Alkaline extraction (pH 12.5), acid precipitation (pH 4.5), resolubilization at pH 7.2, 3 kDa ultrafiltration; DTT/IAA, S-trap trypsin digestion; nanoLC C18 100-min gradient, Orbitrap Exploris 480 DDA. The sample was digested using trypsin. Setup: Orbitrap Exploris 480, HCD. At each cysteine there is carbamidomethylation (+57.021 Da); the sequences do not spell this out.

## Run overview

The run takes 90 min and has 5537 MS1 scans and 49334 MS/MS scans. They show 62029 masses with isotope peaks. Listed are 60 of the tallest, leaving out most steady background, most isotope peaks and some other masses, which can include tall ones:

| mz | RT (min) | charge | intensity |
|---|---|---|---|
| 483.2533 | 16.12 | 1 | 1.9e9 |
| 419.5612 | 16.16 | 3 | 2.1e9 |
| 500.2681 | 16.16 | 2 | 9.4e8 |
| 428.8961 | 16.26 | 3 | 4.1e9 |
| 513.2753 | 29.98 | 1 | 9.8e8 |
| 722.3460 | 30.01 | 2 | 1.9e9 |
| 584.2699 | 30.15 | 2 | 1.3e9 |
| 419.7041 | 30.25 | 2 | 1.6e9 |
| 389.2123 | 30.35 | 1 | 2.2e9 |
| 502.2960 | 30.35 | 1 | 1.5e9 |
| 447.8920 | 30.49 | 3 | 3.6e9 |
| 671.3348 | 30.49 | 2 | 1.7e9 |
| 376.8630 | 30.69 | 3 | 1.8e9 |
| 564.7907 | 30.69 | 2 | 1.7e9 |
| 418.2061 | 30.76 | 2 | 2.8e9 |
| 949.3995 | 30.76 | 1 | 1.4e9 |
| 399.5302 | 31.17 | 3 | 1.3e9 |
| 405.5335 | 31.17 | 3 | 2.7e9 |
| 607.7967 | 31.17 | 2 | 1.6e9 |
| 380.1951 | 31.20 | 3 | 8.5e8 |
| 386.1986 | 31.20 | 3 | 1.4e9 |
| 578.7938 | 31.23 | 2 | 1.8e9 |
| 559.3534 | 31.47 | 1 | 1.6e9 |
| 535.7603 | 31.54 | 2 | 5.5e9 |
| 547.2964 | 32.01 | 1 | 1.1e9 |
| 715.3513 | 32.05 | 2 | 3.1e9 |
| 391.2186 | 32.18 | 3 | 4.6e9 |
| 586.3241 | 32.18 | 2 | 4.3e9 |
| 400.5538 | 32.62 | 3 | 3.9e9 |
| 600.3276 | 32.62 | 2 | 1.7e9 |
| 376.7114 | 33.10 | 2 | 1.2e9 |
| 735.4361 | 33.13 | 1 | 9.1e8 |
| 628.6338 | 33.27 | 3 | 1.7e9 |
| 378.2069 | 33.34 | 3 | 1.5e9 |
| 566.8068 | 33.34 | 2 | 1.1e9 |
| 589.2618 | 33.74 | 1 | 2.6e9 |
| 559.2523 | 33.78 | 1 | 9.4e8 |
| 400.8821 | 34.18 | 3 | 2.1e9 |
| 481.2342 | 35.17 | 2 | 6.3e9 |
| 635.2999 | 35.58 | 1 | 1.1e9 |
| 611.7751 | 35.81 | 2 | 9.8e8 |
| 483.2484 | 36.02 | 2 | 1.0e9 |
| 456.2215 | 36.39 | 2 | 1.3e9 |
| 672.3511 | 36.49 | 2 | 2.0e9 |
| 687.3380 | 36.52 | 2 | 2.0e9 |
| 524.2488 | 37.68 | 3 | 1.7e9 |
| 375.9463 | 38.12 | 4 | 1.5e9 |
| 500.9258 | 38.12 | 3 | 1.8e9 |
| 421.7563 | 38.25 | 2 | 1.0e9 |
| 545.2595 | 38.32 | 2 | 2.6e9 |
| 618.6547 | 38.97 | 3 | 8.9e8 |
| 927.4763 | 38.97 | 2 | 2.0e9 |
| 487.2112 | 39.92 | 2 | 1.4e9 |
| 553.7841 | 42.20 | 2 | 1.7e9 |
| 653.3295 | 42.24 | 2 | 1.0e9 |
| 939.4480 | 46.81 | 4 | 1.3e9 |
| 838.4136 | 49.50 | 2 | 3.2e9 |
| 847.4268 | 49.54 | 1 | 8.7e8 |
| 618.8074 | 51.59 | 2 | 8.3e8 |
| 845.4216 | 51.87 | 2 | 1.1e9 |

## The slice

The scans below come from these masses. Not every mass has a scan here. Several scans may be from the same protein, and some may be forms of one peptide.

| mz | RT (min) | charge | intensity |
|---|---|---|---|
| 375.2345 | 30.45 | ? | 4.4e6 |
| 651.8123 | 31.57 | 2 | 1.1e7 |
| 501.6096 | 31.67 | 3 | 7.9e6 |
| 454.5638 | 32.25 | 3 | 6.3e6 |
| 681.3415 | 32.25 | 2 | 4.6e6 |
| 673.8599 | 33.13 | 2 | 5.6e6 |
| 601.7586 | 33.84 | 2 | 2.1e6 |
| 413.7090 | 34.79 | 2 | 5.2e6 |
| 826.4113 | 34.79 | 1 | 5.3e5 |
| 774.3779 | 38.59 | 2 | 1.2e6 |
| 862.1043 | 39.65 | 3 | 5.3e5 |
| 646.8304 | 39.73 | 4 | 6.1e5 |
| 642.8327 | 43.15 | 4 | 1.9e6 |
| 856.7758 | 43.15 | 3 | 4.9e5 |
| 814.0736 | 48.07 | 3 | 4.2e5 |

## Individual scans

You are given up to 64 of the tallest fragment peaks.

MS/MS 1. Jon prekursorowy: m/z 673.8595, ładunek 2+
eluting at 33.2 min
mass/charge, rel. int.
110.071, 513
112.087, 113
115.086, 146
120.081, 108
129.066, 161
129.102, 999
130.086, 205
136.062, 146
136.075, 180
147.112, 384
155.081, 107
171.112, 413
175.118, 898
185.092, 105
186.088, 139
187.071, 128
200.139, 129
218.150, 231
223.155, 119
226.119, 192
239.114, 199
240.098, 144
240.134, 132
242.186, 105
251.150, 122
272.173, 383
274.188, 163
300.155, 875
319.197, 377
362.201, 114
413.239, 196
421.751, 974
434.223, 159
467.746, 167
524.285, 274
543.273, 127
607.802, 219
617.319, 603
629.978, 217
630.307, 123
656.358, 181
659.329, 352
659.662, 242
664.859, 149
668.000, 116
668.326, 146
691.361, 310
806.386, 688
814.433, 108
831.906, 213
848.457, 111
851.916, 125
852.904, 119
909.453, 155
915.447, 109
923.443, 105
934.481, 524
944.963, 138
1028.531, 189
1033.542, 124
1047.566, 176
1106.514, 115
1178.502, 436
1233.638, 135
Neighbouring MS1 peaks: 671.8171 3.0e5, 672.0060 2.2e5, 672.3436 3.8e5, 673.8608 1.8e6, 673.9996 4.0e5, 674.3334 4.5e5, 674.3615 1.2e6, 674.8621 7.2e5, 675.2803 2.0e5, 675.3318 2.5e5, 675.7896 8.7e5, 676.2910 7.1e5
Peptide call: IGELKDSAVDTAK
Match confidence: confident, 99%
Fragment ions: 147.11 = y1, 218.15 = y2, 319.20 = y3, 434.22 = y4, 691.36 = y7, 806.39 = y8, 934.48 = y9, 467.75 = y9++, 1047.57 = y10, 524.29 = y10++, 1233.64 = y12, 617.32 = y12++, 171.11 = b2, 300.16 = b3, 413.24 = b4, 656.36 = b6, 814.43 = b8, 1028.53 = b10, 129.10 = y1-H2O, 130.09 = y1-NH3, 200.14 = y2-H2O, 664.86 = parent-H2O++

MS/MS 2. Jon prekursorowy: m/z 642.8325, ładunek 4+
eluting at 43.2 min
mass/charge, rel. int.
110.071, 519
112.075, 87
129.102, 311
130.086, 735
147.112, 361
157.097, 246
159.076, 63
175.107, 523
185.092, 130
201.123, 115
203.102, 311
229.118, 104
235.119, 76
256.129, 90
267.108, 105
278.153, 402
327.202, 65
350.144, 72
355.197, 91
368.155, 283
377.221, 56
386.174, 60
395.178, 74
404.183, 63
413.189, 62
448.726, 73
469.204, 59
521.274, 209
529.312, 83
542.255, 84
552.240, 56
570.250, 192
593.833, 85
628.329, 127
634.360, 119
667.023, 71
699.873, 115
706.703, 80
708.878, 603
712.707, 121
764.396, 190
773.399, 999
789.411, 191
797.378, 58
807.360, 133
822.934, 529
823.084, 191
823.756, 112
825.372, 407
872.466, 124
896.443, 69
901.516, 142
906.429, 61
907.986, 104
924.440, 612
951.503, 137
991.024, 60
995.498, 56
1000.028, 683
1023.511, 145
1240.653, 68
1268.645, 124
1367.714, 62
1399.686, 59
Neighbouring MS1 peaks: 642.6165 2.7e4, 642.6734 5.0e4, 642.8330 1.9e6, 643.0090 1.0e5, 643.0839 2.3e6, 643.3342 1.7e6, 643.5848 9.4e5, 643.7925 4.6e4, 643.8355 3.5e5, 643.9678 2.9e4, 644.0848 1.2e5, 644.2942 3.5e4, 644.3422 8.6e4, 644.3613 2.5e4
Peptide call: TTTEHPSAVVEETERPGIIGSVMK
Match confidence: confident, 99%
Fragment ions: 147.11 = y1, 278.15 = y2, 377.22 = y3, 521.27 = y5, 634.36 = y6, 901.52 = y9, 529.31 = y10++, 593.83 = y11++, 708.88 = y13++, 773.40 = y14++, 822.93 = y15++, 872.47 = y16++, 907.99 = y17++, 951.50 = y18++, 1000.03 = y19++, 667.02 = y19+++, 712.71 = y20+++, 789.41 = y22+++, 823.08 = y23+++, 203.10 = b2, 570.25 = b5, 825.37 = b8, 413.19 = b8++, 924.44 = b9, 1023.51 = b10, 129.10 = y1-H2O, 130.09 = y1-NH3, 699.87 = y13-H2O++, 991.02 = y19-H2O++, 185.09 = b2-H2O, 552.24 = b5-H2O, 807.36 = b8-H2O, 404.18 = b8-H2O++, 906.43 = b9-H2O, 175.11 = a2, 542.26 = a5, 797.38 = a8, 896.44 = a9, 159.08 = int SA, 201.12 = int VE-CO, 229.12 = int VE, 235.12 = int HP, 256.13 = int PSA, 267.11 = int EH, 350.14 = int TEH-H2O, 355.20 = int PSAV, 368.16 = int TEH, 469.20 = int TTEH, 110.07 = imm H

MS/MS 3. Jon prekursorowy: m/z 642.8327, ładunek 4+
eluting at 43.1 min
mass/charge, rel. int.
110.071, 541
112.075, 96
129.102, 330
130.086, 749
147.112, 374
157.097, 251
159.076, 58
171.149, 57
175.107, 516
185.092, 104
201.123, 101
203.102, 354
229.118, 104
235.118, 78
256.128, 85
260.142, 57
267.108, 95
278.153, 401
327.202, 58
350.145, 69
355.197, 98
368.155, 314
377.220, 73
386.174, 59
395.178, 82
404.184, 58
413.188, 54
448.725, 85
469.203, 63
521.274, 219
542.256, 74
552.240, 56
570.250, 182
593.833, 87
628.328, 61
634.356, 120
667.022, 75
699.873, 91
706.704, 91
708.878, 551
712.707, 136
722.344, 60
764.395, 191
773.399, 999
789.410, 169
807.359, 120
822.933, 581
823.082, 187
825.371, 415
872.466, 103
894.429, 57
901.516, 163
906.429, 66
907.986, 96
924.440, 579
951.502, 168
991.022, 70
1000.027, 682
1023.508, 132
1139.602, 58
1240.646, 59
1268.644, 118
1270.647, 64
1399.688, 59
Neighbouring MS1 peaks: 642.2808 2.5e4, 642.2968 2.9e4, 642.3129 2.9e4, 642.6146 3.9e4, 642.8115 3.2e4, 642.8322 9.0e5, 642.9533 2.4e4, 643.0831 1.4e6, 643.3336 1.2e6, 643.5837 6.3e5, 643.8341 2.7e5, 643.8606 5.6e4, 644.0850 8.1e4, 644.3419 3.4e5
Same precursor as scan 2 and at about the same time. Shared peaks include that scan's y16++, y17++, y18++, y19++, y19+++, y20+++, y22+++ and y23+++.
Peptide call: TTTEHPSAVVEETERPGIIGSVMK
Match confidence: probable, 90%
Fragment ions: 147.11 = y1, 278.15 = y2, 377.22 = y3, 521.27 = y5, 634.36 = y6, 901.52 = y9, 593.83 = y11++, 708.88 = y13++, 773.40 = y14++, 822.93 = y15++, 872.47 = y16++, 907.99 = y17++, 951.50 = y18++, 1000.03 = y19++, 667.02 = y19+++, 712.71 = y20+++, 789.41 = y22+++, 823.08 = y23+++, 203.10 = b2, 570.25 = b5, 825.37 = b8, 413.19 = b8++, 924.44 = b9, 1023.51 = b10, 129.10 = y1-H2O, 130.09 = y1-NH3, 260.14 = y2-H2O, 699.87 = y13-H2O++, 991.02 = y19-H2O++, 185.09 = b2-H2O, 552.24 = b5-H2O, 807.36 = b8-H2O, 404.18 = b8-H2O++, 906.43 = b9-H2O, 175.11 = a2, 542.26 = a5, 159.08 = int SA, 201.12 = int VE-CO, 229.12 = int VE, 235.12 = int HP, 256.13 = int PSA, 267.11 = int EH, 350.15 = int TEH-H2O, 355.20 = int PSAV, 368.16 = int TEH, 469.20 = int TTEH, 110.07 = imm H

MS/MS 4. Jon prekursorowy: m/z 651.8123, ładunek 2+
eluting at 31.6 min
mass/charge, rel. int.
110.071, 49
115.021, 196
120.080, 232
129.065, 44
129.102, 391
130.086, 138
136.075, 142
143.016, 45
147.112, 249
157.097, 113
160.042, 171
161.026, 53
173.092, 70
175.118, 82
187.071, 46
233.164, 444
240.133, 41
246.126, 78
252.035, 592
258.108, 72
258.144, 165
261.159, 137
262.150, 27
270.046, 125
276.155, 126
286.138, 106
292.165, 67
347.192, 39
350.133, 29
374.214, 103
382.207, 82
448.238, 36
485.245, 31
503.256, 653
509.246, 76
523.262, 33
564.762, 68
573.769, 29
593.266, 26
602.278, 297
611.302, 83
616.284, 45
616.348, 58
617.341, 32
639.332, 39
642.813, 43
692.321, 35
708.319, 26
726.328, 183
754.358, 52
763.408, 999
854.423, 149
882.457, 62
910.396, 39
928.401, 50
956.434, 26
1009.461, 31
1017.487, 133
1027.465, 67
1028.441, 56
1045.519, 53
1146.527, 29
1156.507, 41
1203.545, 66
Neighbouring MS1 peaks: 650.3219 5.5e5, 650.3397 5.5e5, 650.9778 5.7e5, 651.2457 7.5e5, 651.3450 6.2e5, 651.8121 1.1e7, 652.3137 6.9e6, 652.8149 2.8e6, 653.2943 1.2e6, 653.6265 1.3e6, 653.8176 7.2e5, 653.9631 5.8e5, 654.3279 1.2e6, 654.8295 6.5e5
Peptide call: VGEYKDYTAEK
Match confidence: confident, 99%
Fragment ions: 147.11 = y1, 276.16 = y2, 347.19 = y3, 448.24 = y4, 611.30 = y5, 726.33 = y6, 854.42 = y7, 1017.49 = y8, 509.25 = y8++, 1146.53 = y9, 573.77 = y9++, 1203.55 = y10, 602.28 = y10++, 157.10 = b2, 286.14 = b3, 692.32 = b6, 956.43 = b8, 1027.47 = b9, 1156.51 = b10, 130.09 = y1-NH3, 708.32 = y6-H2O, 564.76 = y9-H2O++, 1009.46 = b9-H2O, 129.10 = a2, 258.14 = a3, 642.81 = parent-H2O++, 350.13 = int GEY, 136.08 = imm Y

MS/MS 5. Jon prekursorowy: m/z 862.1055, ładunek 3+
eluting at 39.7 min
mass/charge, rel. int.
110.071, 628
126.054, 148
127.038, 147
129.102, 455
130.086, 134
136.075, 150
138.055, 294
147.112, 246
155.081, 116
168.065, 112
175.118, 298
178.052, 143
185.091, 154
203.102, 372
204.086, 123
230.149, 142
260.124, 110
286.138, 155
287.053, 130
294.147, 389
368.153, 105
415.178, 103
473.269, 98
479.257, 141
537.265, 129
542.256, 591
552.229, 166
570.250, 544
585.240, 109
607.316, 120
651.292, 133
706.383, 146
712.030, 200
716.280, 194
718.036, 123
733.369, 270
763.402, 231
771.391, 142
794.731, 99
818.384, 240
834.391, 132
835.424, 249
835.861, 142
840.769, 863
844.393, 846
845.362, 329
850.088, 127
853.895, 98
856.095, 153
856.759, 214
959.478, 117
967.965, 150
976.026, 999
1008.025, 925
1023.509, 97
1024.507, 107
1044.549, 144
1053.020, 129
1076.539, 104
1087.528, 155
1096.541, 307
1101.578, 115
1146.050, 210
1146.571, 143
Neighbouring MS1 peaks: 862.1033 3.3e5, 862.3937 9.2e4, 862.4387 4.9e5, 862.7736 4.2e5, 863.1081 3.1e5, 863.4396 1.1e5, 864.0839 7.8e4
Compared with scan 3, the neutral mass is about 15.99 Da heavier. Recurring here: scan 3's b2, b5, b10 and y1. Shifted by that mass, divided by the ion's charge: that scan's y2 to 294.15, y5 to 537.27, y19++ to 1008.03, y22+++ to 794.73.
Peptide call: TTTEHPSAVVEETERPGIIGSVM[Oxidation]K
Match confidence: probable, 90%
Fragment ions: 147.11 = y1, 294.15 = y2, 537.27 = y5, 1008.03 = y19++, 1076.54 = y20++, 794.73 = y22+++, 203.10 = b2, 570.25 = b5, 1023.51 = b10, 834.39 = b15++, 967.97 = b18++, 1024.51 = b19++, 1053.02 = b20++, 1096.54 = b21++, 129.10 = y1-H2O, 130.09 = y1-NH3, 230.15 = y2-CH4SO, 473.27 = y5-CH4SO, 976.03 = y19-CH4SO++, 1044.55 = y20-CH4SO++, 185.09 = b2-H2O, 286.14 = b3-H2O, 415.18 = b4-H2O, 1087.53 = b21-H2O++, 542.26 = a5, 840.77 = parent-CH4SO+++, 856.10 = parent-H2O+++, 368.15 = int TEH, 110.07 = imm H

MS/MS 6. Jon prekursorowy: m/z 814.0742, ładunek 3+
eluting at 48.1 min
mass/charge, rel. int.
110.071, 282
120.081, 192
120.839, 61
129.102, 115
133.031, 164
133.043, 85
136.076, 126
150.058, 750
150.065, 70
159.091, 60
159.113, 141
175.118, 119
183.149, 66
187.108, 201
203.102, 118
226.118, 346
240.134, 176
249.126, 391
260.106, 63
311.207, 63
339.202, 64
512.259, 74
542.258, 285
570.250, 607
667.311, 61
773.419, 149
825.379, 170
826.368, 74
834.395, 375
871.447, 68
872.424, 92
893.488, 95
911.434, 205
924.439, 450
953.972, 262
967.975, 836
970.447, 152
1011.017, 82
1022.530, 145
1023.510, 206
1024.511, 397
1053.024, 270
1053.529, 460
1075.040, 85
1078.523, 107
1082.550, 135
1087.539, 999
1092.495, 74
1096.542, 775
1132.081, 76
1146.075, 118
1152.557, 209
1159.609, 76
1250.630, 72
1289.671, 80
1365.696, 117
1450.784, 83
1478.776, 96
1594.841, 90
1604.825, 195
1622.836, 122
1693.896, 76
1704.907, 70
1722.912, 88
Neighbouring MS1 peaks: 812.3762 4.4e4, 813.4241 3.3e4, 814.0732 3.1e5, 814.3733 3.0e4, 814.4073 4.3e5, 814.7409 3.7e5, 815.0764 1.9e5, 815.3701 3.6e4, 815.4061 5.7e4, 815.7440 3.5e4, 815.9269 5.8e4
Against scan 2, the neutral mass is about 128.10 Da lighter. Recurring here: that scan's b2, b5, b8, b9 and b10. Moved by the same mass: scan 2's y2 to 150.06 (y1 here), y3 to 249.13 (y2 here), y9 to 773.42 (y8 here).
Peptide call: TTTEHPSAVVEETERPGIIGSVM
Match confidence: confident, 99%
Fragment ions: 150.06 = y1, 249.13 = y2, 773.42 = y8, 1159.61 = y11, 203.10 = b2, 570.25 = b5, 825.38 = b8, 924.44 = b9, 1023.51 = b10, 512.26 = b10++, 1152.56 = b11, 834.40 = b15++, 911.43 = b17++, 967.98 = b18++, 1024.51 = b19++, 1053.02 = b20++, 1096.54 = b21++, 1146.08 = b22++, 1087.54 = b21-H2O++, 542.26 = a5, 159.11 = int SV-CO, 187.11 = int SV, 110.07 = imm H, 1053.53 = b20++ isotope

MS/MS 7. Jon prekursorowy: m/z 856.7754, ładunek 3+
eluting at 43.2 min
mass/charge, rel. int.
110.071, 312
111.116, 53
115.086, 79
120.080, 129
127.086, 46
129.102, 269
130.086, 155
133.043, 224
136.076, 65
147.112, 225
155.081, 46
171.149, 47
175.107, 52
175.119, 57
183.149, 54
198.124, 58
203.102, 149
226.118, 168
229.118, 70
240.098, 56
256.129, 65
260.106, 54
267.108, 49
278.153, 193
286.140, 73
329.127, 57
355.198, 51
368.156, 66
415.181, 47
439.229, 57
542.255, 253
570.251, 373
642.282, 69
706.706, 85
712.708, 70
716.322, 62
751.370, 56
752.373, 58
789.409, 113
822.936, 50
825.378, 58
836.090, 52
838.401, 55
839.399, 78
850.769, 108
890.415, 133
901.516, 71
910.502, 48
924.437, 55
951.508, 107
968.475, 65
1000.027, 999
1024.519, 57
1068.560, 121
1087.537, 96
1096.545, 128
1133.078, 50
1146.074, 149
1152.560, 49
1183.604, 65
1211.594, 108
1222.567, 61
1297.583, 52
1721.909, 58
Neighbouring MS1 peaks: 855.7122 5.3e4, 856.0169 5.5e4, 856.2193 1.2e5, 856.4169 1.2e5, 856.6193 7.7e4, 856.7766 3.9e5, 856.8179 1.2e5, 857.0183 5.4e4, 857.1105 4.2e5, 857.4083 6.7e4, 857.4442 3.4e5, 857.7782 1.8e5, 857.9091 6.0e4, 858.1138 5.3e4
Same neutral mass as scan 3, at another charge and at about the same time. Recurring here: scan 3's b9, y1, y2, y9, y15++, y18++, y19++ and y22+++.
Peptide call: TTTEHPSAVVEETERPGIIGSVMK
Match confidence: probable, 90%
Fragment ions: 147.11 = y1, 278.15 = y2, 901.52 = y9, 822.94 = y15++, 951.51 = y18++, 1000.03 = y19++, 1068.56 = y20++, 1133.08 = y21++, 1183.60 = y22++, 789.41 = y22+++, 203.10 = b2, 570.25 = b5, 825.38 = b8, 924.44 = b9, 1152.56 = b11, 1024.52 = b19++, 1096.55 = b21++, 1146.07 = b22++, 1211.59 = b23++, 129.10 = y1-H2O, 130.09 = y1-NH3, 286.14 = b3-H2O, 415.18 = b4-H2O, 1087.54 = b21-H2O++, 175.11 = a2, 542.26 = a5, 850.77 = parent-H2O+++, 127.09 = int PG-CO, 155.08 = int PG, 229.12 = int VE, 256.13 = int PSA, 267.11 = int EH, 355.20 = int PSAV, 368.16 = int TEH, 110.07 = imm H

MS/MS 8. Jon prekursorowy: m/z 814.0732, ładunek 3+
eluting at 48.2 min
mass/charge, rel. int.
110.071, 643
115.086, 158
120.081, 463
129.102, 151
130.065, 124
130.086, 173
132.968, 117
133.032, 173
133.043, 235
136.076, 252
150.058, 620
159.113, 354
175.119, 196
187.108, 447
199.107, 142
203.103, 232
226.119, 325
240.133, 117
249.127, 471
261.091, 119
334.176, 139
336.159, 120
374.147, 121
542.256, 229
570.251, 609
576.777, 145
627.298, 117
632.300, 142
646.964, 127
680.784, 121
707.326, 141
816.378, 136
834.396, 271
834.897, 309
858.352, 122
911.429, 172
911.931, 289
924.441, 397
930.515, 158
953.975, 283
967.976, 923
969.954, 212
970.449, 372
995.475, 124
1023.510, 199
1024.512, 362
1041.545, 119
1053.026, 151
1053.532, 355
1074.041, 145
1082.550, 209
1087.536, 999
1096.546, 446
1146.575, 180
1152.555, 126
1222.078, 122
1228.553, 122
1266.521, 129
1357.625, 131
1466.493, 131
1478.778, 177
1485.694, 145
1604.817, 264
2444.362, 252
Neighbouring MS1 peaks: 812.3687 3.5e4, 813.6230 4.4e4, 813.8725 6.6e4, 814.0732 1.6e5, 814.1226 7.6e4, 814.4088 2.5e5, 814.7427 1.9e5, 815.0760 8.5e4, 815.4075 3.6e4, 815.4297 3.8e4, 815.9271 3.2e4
Same precursor as scan 6 and at about the same time. Recurring here: that scan's b15++, b17++, b18++, b19++, b20++, b21++, y1 and y2.
Peptide call: TTTEHPSAVVEETERPGIIGSVM
Match confidence: confident, 99%
Fragment ions: 150.06 = y1, 249.13 = y2, 336.16 = y3, 203.10 = b2, 570.25 = b5, 924.44 = b9, 1023.51 = b10, 1152.56 = b11, 576.78 = b11++, 834.40 = b15++, 911.43 = b17++, 967.98 = b18++, 1024.51 = b19++, 1053.03 = b20++, 1096.55 = b21++, 1041.55 = y10-NH3, 632.30 = b12-H2O++, 1087.54 = b21-H2O++, 542.26 = a5, 159.11 = int SV-CO, 187.11 = int SV, 110.07 = imm H, 834.90 = b15++ isotope, 911.93 = b17++ isotope, 1053.53 = b20++ isotope

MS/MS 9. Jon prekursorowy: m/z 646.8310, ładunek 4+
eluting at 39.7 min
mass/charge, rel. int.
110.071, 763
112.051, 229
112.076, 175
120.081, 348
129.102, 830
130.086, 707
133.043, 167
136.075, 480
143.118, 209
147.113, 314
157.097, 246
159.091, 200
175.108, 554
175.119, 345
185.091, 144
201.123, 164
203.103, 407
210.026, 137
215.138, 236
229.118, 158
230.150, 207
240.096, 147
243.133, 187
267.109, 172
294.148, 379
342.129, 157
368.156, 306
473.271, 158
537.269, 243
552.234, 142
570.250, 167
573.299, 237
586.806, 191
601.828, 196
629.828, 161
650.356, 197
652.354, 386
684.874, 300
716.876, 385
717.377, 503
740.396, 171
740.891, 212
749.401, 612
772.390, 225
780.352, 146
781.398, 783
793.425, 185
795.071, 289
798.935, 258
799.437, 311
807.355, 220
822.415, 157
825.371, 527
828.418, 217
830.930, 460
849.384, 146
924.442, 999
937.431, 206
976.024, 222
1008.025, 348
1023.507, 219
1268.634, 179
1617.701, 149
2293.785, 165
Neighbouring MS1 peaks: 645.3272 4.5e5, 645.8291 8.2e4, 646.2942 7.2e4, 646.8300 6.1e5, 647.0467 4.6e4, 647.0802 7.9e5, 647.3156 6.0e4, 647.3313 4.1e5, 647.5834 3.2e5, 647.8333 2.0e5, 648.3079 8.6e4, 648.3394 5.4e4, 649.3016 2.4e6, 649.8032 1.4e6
The same neutral mass as scan 5, in a different charge state and at about the same time. Shared peaks include that scan's b2, b5, b10, y1, y2, y5 and y19++.
Peptide call: TTTEHPSAVVEETERPGIIGSVM[Oxidation]K
Match confidence: confident, 99%
Fragment ions: 147.11 = y1, 294.15 = y2, 537.27 = y5, 650.36 = y6, 601.83 = y11++, 652.35 = y12++, 716.88 = y13++, 781.40 = y14++, 830.93 = y15++, 1008.03 = y19++, 828.42 = y23+++, 203.10 = b2, 570.25 = b5, 825.37 = b8, 924.44 = b9, 1023.51 = b10, 129.10 = y1-H2O, 130.09 = y1-NH3, 230.15 = y2-CH4SO, 473.27 = y5-CH4SO, 684.87 = y13-CH4SO++, 749.40 = y14-CH4SO++, 772.39 = y14-H2O++, 798.94 = y15-CH4SO++, 822.42 = y15-NH3++, 976.02 = y19-CH4SO++, 185.09 = b2-H2O, 807.36 = b8-H2O, 175.11 = a2, 201.12 = int VE-CO, 229.12 = int VE, 267.11 = int EH, 368.16 = int TEH, 110.07 = imm H, 717.38 = y13++ isotope, 799.44 = y15-CH4SO++ isotope

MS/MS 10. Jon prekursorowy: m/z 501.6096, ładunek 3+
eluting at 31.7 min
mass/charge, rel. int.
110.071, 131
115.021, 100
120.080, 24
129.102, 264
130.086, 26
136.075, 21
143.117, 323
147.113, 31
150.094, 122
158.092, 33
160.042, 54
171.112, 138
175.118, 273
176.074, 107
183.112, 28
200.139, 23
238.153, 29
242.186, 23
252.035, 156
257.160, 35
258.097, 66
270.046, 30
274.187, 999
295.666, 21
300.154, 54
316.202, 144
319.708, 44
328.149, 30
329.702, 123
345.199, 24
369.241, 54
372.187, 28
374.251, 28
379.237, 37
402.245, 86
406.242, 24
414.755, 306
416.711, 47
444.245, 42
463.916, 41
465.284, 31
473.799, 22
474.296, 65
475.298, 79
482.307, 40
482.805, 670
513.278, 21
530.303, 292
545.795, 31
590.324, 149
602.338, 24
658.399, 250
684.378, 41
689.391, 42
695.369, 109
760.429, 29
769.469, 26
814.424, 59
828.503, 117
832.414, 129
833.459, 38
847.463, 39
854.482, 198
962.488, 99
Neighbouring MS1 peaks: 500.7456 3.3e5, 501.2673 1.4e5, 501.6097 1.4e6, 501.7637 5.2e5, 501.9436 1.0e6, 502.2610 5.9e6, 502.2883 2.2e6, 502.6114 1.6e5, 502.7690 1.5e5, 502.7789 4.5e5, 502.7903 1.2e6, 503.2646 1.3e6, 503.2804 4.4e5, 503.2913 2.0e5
Compared with scan 1, this peptide measures about 156.10 Da heavier. The peaks in common include that scan's b2, b3 and b8. Shifted by that mass: scan 1's y2 to 374.25 (y3 here), y3 to 475.30 (y4 here), y4 to 590.32 (y5 here), y7 to 847.46 (y8 here), y8 to 962.49 (y9 here).
Peptide call: IGELKDSAVDTAKR
Match confidence: confident, 99%
Fragment ions: 175.12 = y1, 374.25 = y3, 475.30 = y4, 238.15 = y4++, 590.32 = y5, 295.67 = y5++, 689.39 = y6, 345.20 = y6++, 760.43 = y7, 847.46 = y8, 962.49 = y9, 545.80 = y10++, 602.34 = y11++, 695.37 = y13++, 463.92 = y13+++, 171.11 = b2, 300.15 = b3, 814.42 = b8, 158.09 = y1-NH3, 143.12 = a2, 444.25 = int LKDS

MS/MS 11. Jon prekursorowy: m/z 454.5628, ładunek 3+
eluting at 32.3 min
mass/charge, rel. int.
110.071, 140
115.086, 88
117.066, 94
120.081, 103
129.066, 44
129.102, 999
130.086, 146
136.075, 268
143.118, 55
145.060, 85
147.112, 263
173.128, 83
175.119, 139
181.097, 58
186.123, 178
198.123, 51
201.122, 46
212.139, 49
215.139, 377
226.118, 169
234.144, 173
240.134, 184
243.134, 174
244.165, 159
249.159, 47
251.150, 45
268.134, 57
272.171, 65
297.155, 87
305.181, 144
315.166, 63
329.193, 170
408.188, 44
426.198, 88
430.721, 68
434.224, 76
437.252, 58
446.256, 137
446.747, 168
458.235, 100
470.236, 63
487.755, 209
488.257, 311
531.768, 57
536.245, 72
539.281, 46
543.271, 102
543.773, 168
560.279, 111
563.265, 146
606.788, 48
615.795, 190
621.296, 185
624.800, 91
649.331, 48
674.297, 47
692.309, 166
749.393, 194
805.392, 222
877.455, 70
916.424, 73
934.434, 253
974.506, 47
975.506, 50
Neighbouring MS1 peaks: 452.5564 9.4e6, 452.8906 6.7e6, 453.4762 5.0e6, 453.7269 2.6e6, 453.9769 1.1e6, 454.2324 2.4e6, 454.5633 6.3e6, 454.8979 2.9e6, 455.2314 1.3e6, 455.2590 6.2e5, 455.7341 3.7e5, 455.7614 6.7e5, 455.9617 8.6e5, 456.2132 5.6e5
Peptide call: LEGKELEEEASK
Match confidence: confident, 99%
Fragment ions: 147.11 = y1, 234.14 = y2, 305.18 = y3, 434.22 = y4, 563.27 = y5, 692.31 = y6, 805.39 = y7, 934.43 = y8, 531.77 = y9++, 560.28 = y10++, 624.80 = y11++, 243.13 = b2, 129.10 = y1-H2O, 130.09 = y1-NH3, 674.30 = y6-H2O, 916.42 = y8-H2O, 615.80 = y11-H2O++, 539.28 = b5-H2O, 215.14 = a2, 297.16 = int EGK-H2O, 315.17 = int EGK

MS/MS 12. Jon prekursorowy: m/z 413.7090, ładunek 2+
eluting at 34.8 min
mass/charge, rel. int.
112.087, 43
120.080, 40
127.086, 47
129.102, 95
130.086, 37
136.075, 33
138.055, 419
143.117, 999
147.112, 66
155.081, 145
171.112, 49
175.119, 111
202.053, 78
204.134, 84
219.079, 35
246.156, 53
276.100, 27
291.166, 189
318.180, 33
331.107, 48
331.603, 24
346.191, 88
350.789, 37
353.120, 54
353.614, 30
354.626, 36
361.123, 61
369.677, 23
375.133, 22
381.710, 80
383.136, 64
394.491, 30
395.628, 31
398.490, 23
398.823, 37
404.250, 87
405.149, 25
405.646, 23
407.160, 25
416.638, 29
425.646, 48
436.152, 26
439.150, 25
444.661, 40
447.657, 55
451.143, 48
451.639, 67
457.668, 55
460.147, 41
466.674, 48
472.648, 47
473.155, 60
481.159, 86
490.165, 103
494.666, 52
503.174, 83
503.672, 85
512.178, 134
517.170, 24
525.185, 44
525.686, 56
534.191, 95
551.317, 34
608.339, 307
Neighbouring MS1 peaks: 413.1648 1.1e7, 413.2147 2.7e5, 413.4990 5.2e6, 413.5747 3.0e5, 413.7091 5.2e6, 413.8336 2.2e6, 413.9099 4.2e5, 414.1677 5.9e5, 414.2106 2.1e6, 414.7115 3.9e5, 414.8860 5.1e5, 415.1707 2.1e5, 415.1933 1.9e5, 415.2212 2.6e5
Peptide call: AM[Oxidation]GFLSGK
Match confidence: confident, 99%
Fragment ions: 147.11 = y1, 204.13 = y2, 291.17 = y3, 404.25 = y4, 551.32 = y5, 608.34 = y6, 219.08 = b2, 276.10 = b3, 129.10 = y1-H2O, 130.09 = y1-NH3, 369.68 = y7-NH3++, 155.08 = b2-CH4SO, 381.71 = parent-CH4SO++, 120.08 = imm F

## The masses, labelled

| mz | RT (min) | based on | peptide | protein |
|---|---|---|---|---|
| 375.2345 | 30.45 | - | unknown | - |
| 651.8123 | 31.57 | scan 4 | VGEYKDYTAEK | BnaCnng32920D protein (A0A078J5N2) |
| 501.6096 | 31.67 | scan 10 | IGELKDSAVDTAKR | BnaCnng32920D protein (A0A078J5N2) |
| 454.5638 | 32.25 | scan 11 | LEGKELEEEASK | BnaCnng32920D protein (A0A078J5N2) |
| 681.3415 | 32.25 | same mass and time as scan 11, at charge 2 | LEGKELEEEASK | BnaCnng32920D protein (A0A078J5N2) |
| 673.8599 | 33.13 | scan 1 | IGELKDSAVDTAK | BnaCnng32920D protein (A0A078J5N2) |
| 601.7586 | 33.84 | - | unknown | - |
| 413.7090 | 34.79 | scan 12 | AM[Oxidation]GFLSGK | BnaCnng32920D protein (A0A078J5N2) |
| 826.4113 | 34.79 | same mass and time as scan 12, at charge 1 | AM[Oxidation]GFLSGK | BnaCnng32920D protein (A0A078J5N2) |
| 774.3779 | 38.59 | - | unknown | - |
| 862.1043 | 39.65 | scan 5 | TTTEHPSAVVEETERPGIIGSVM[Oxidation]K | BnaCnng32920D protein (A0A078J5N2) |
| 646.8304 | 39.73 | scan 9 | TTTEHPSAVVEETERPGIIGSVM[Oxidation]K | BnaCnng32920D protein (A0A078J5N2) |
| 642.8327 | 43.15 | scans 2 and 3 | TTTEHPSAVVEETERPGIIGSVMK | BnaCnng32920D protein (A0A078J5N2) |
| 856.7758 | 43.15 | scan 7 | TTTEHPSAVVEETERPGIIGSVMK | BnaCnng32920D protein (A0A078J5N2) |
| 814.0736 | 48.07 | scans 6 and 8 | TTTEHPSAVVEETERPGIIGSVM | BnaCnng32920D protein (A0A078J5N2) |

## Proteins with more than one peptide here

- Scans 1, 2, 3, 4, 5, 6, 7, 8, 9, 10, 11 and 12: 7 peptides of BnaCnng32920D protein (BnaCnng32920D, A0A078J5N2). These scans cover residues 45-68, 143-153, 271-292 and 327-338 of its 452 residues.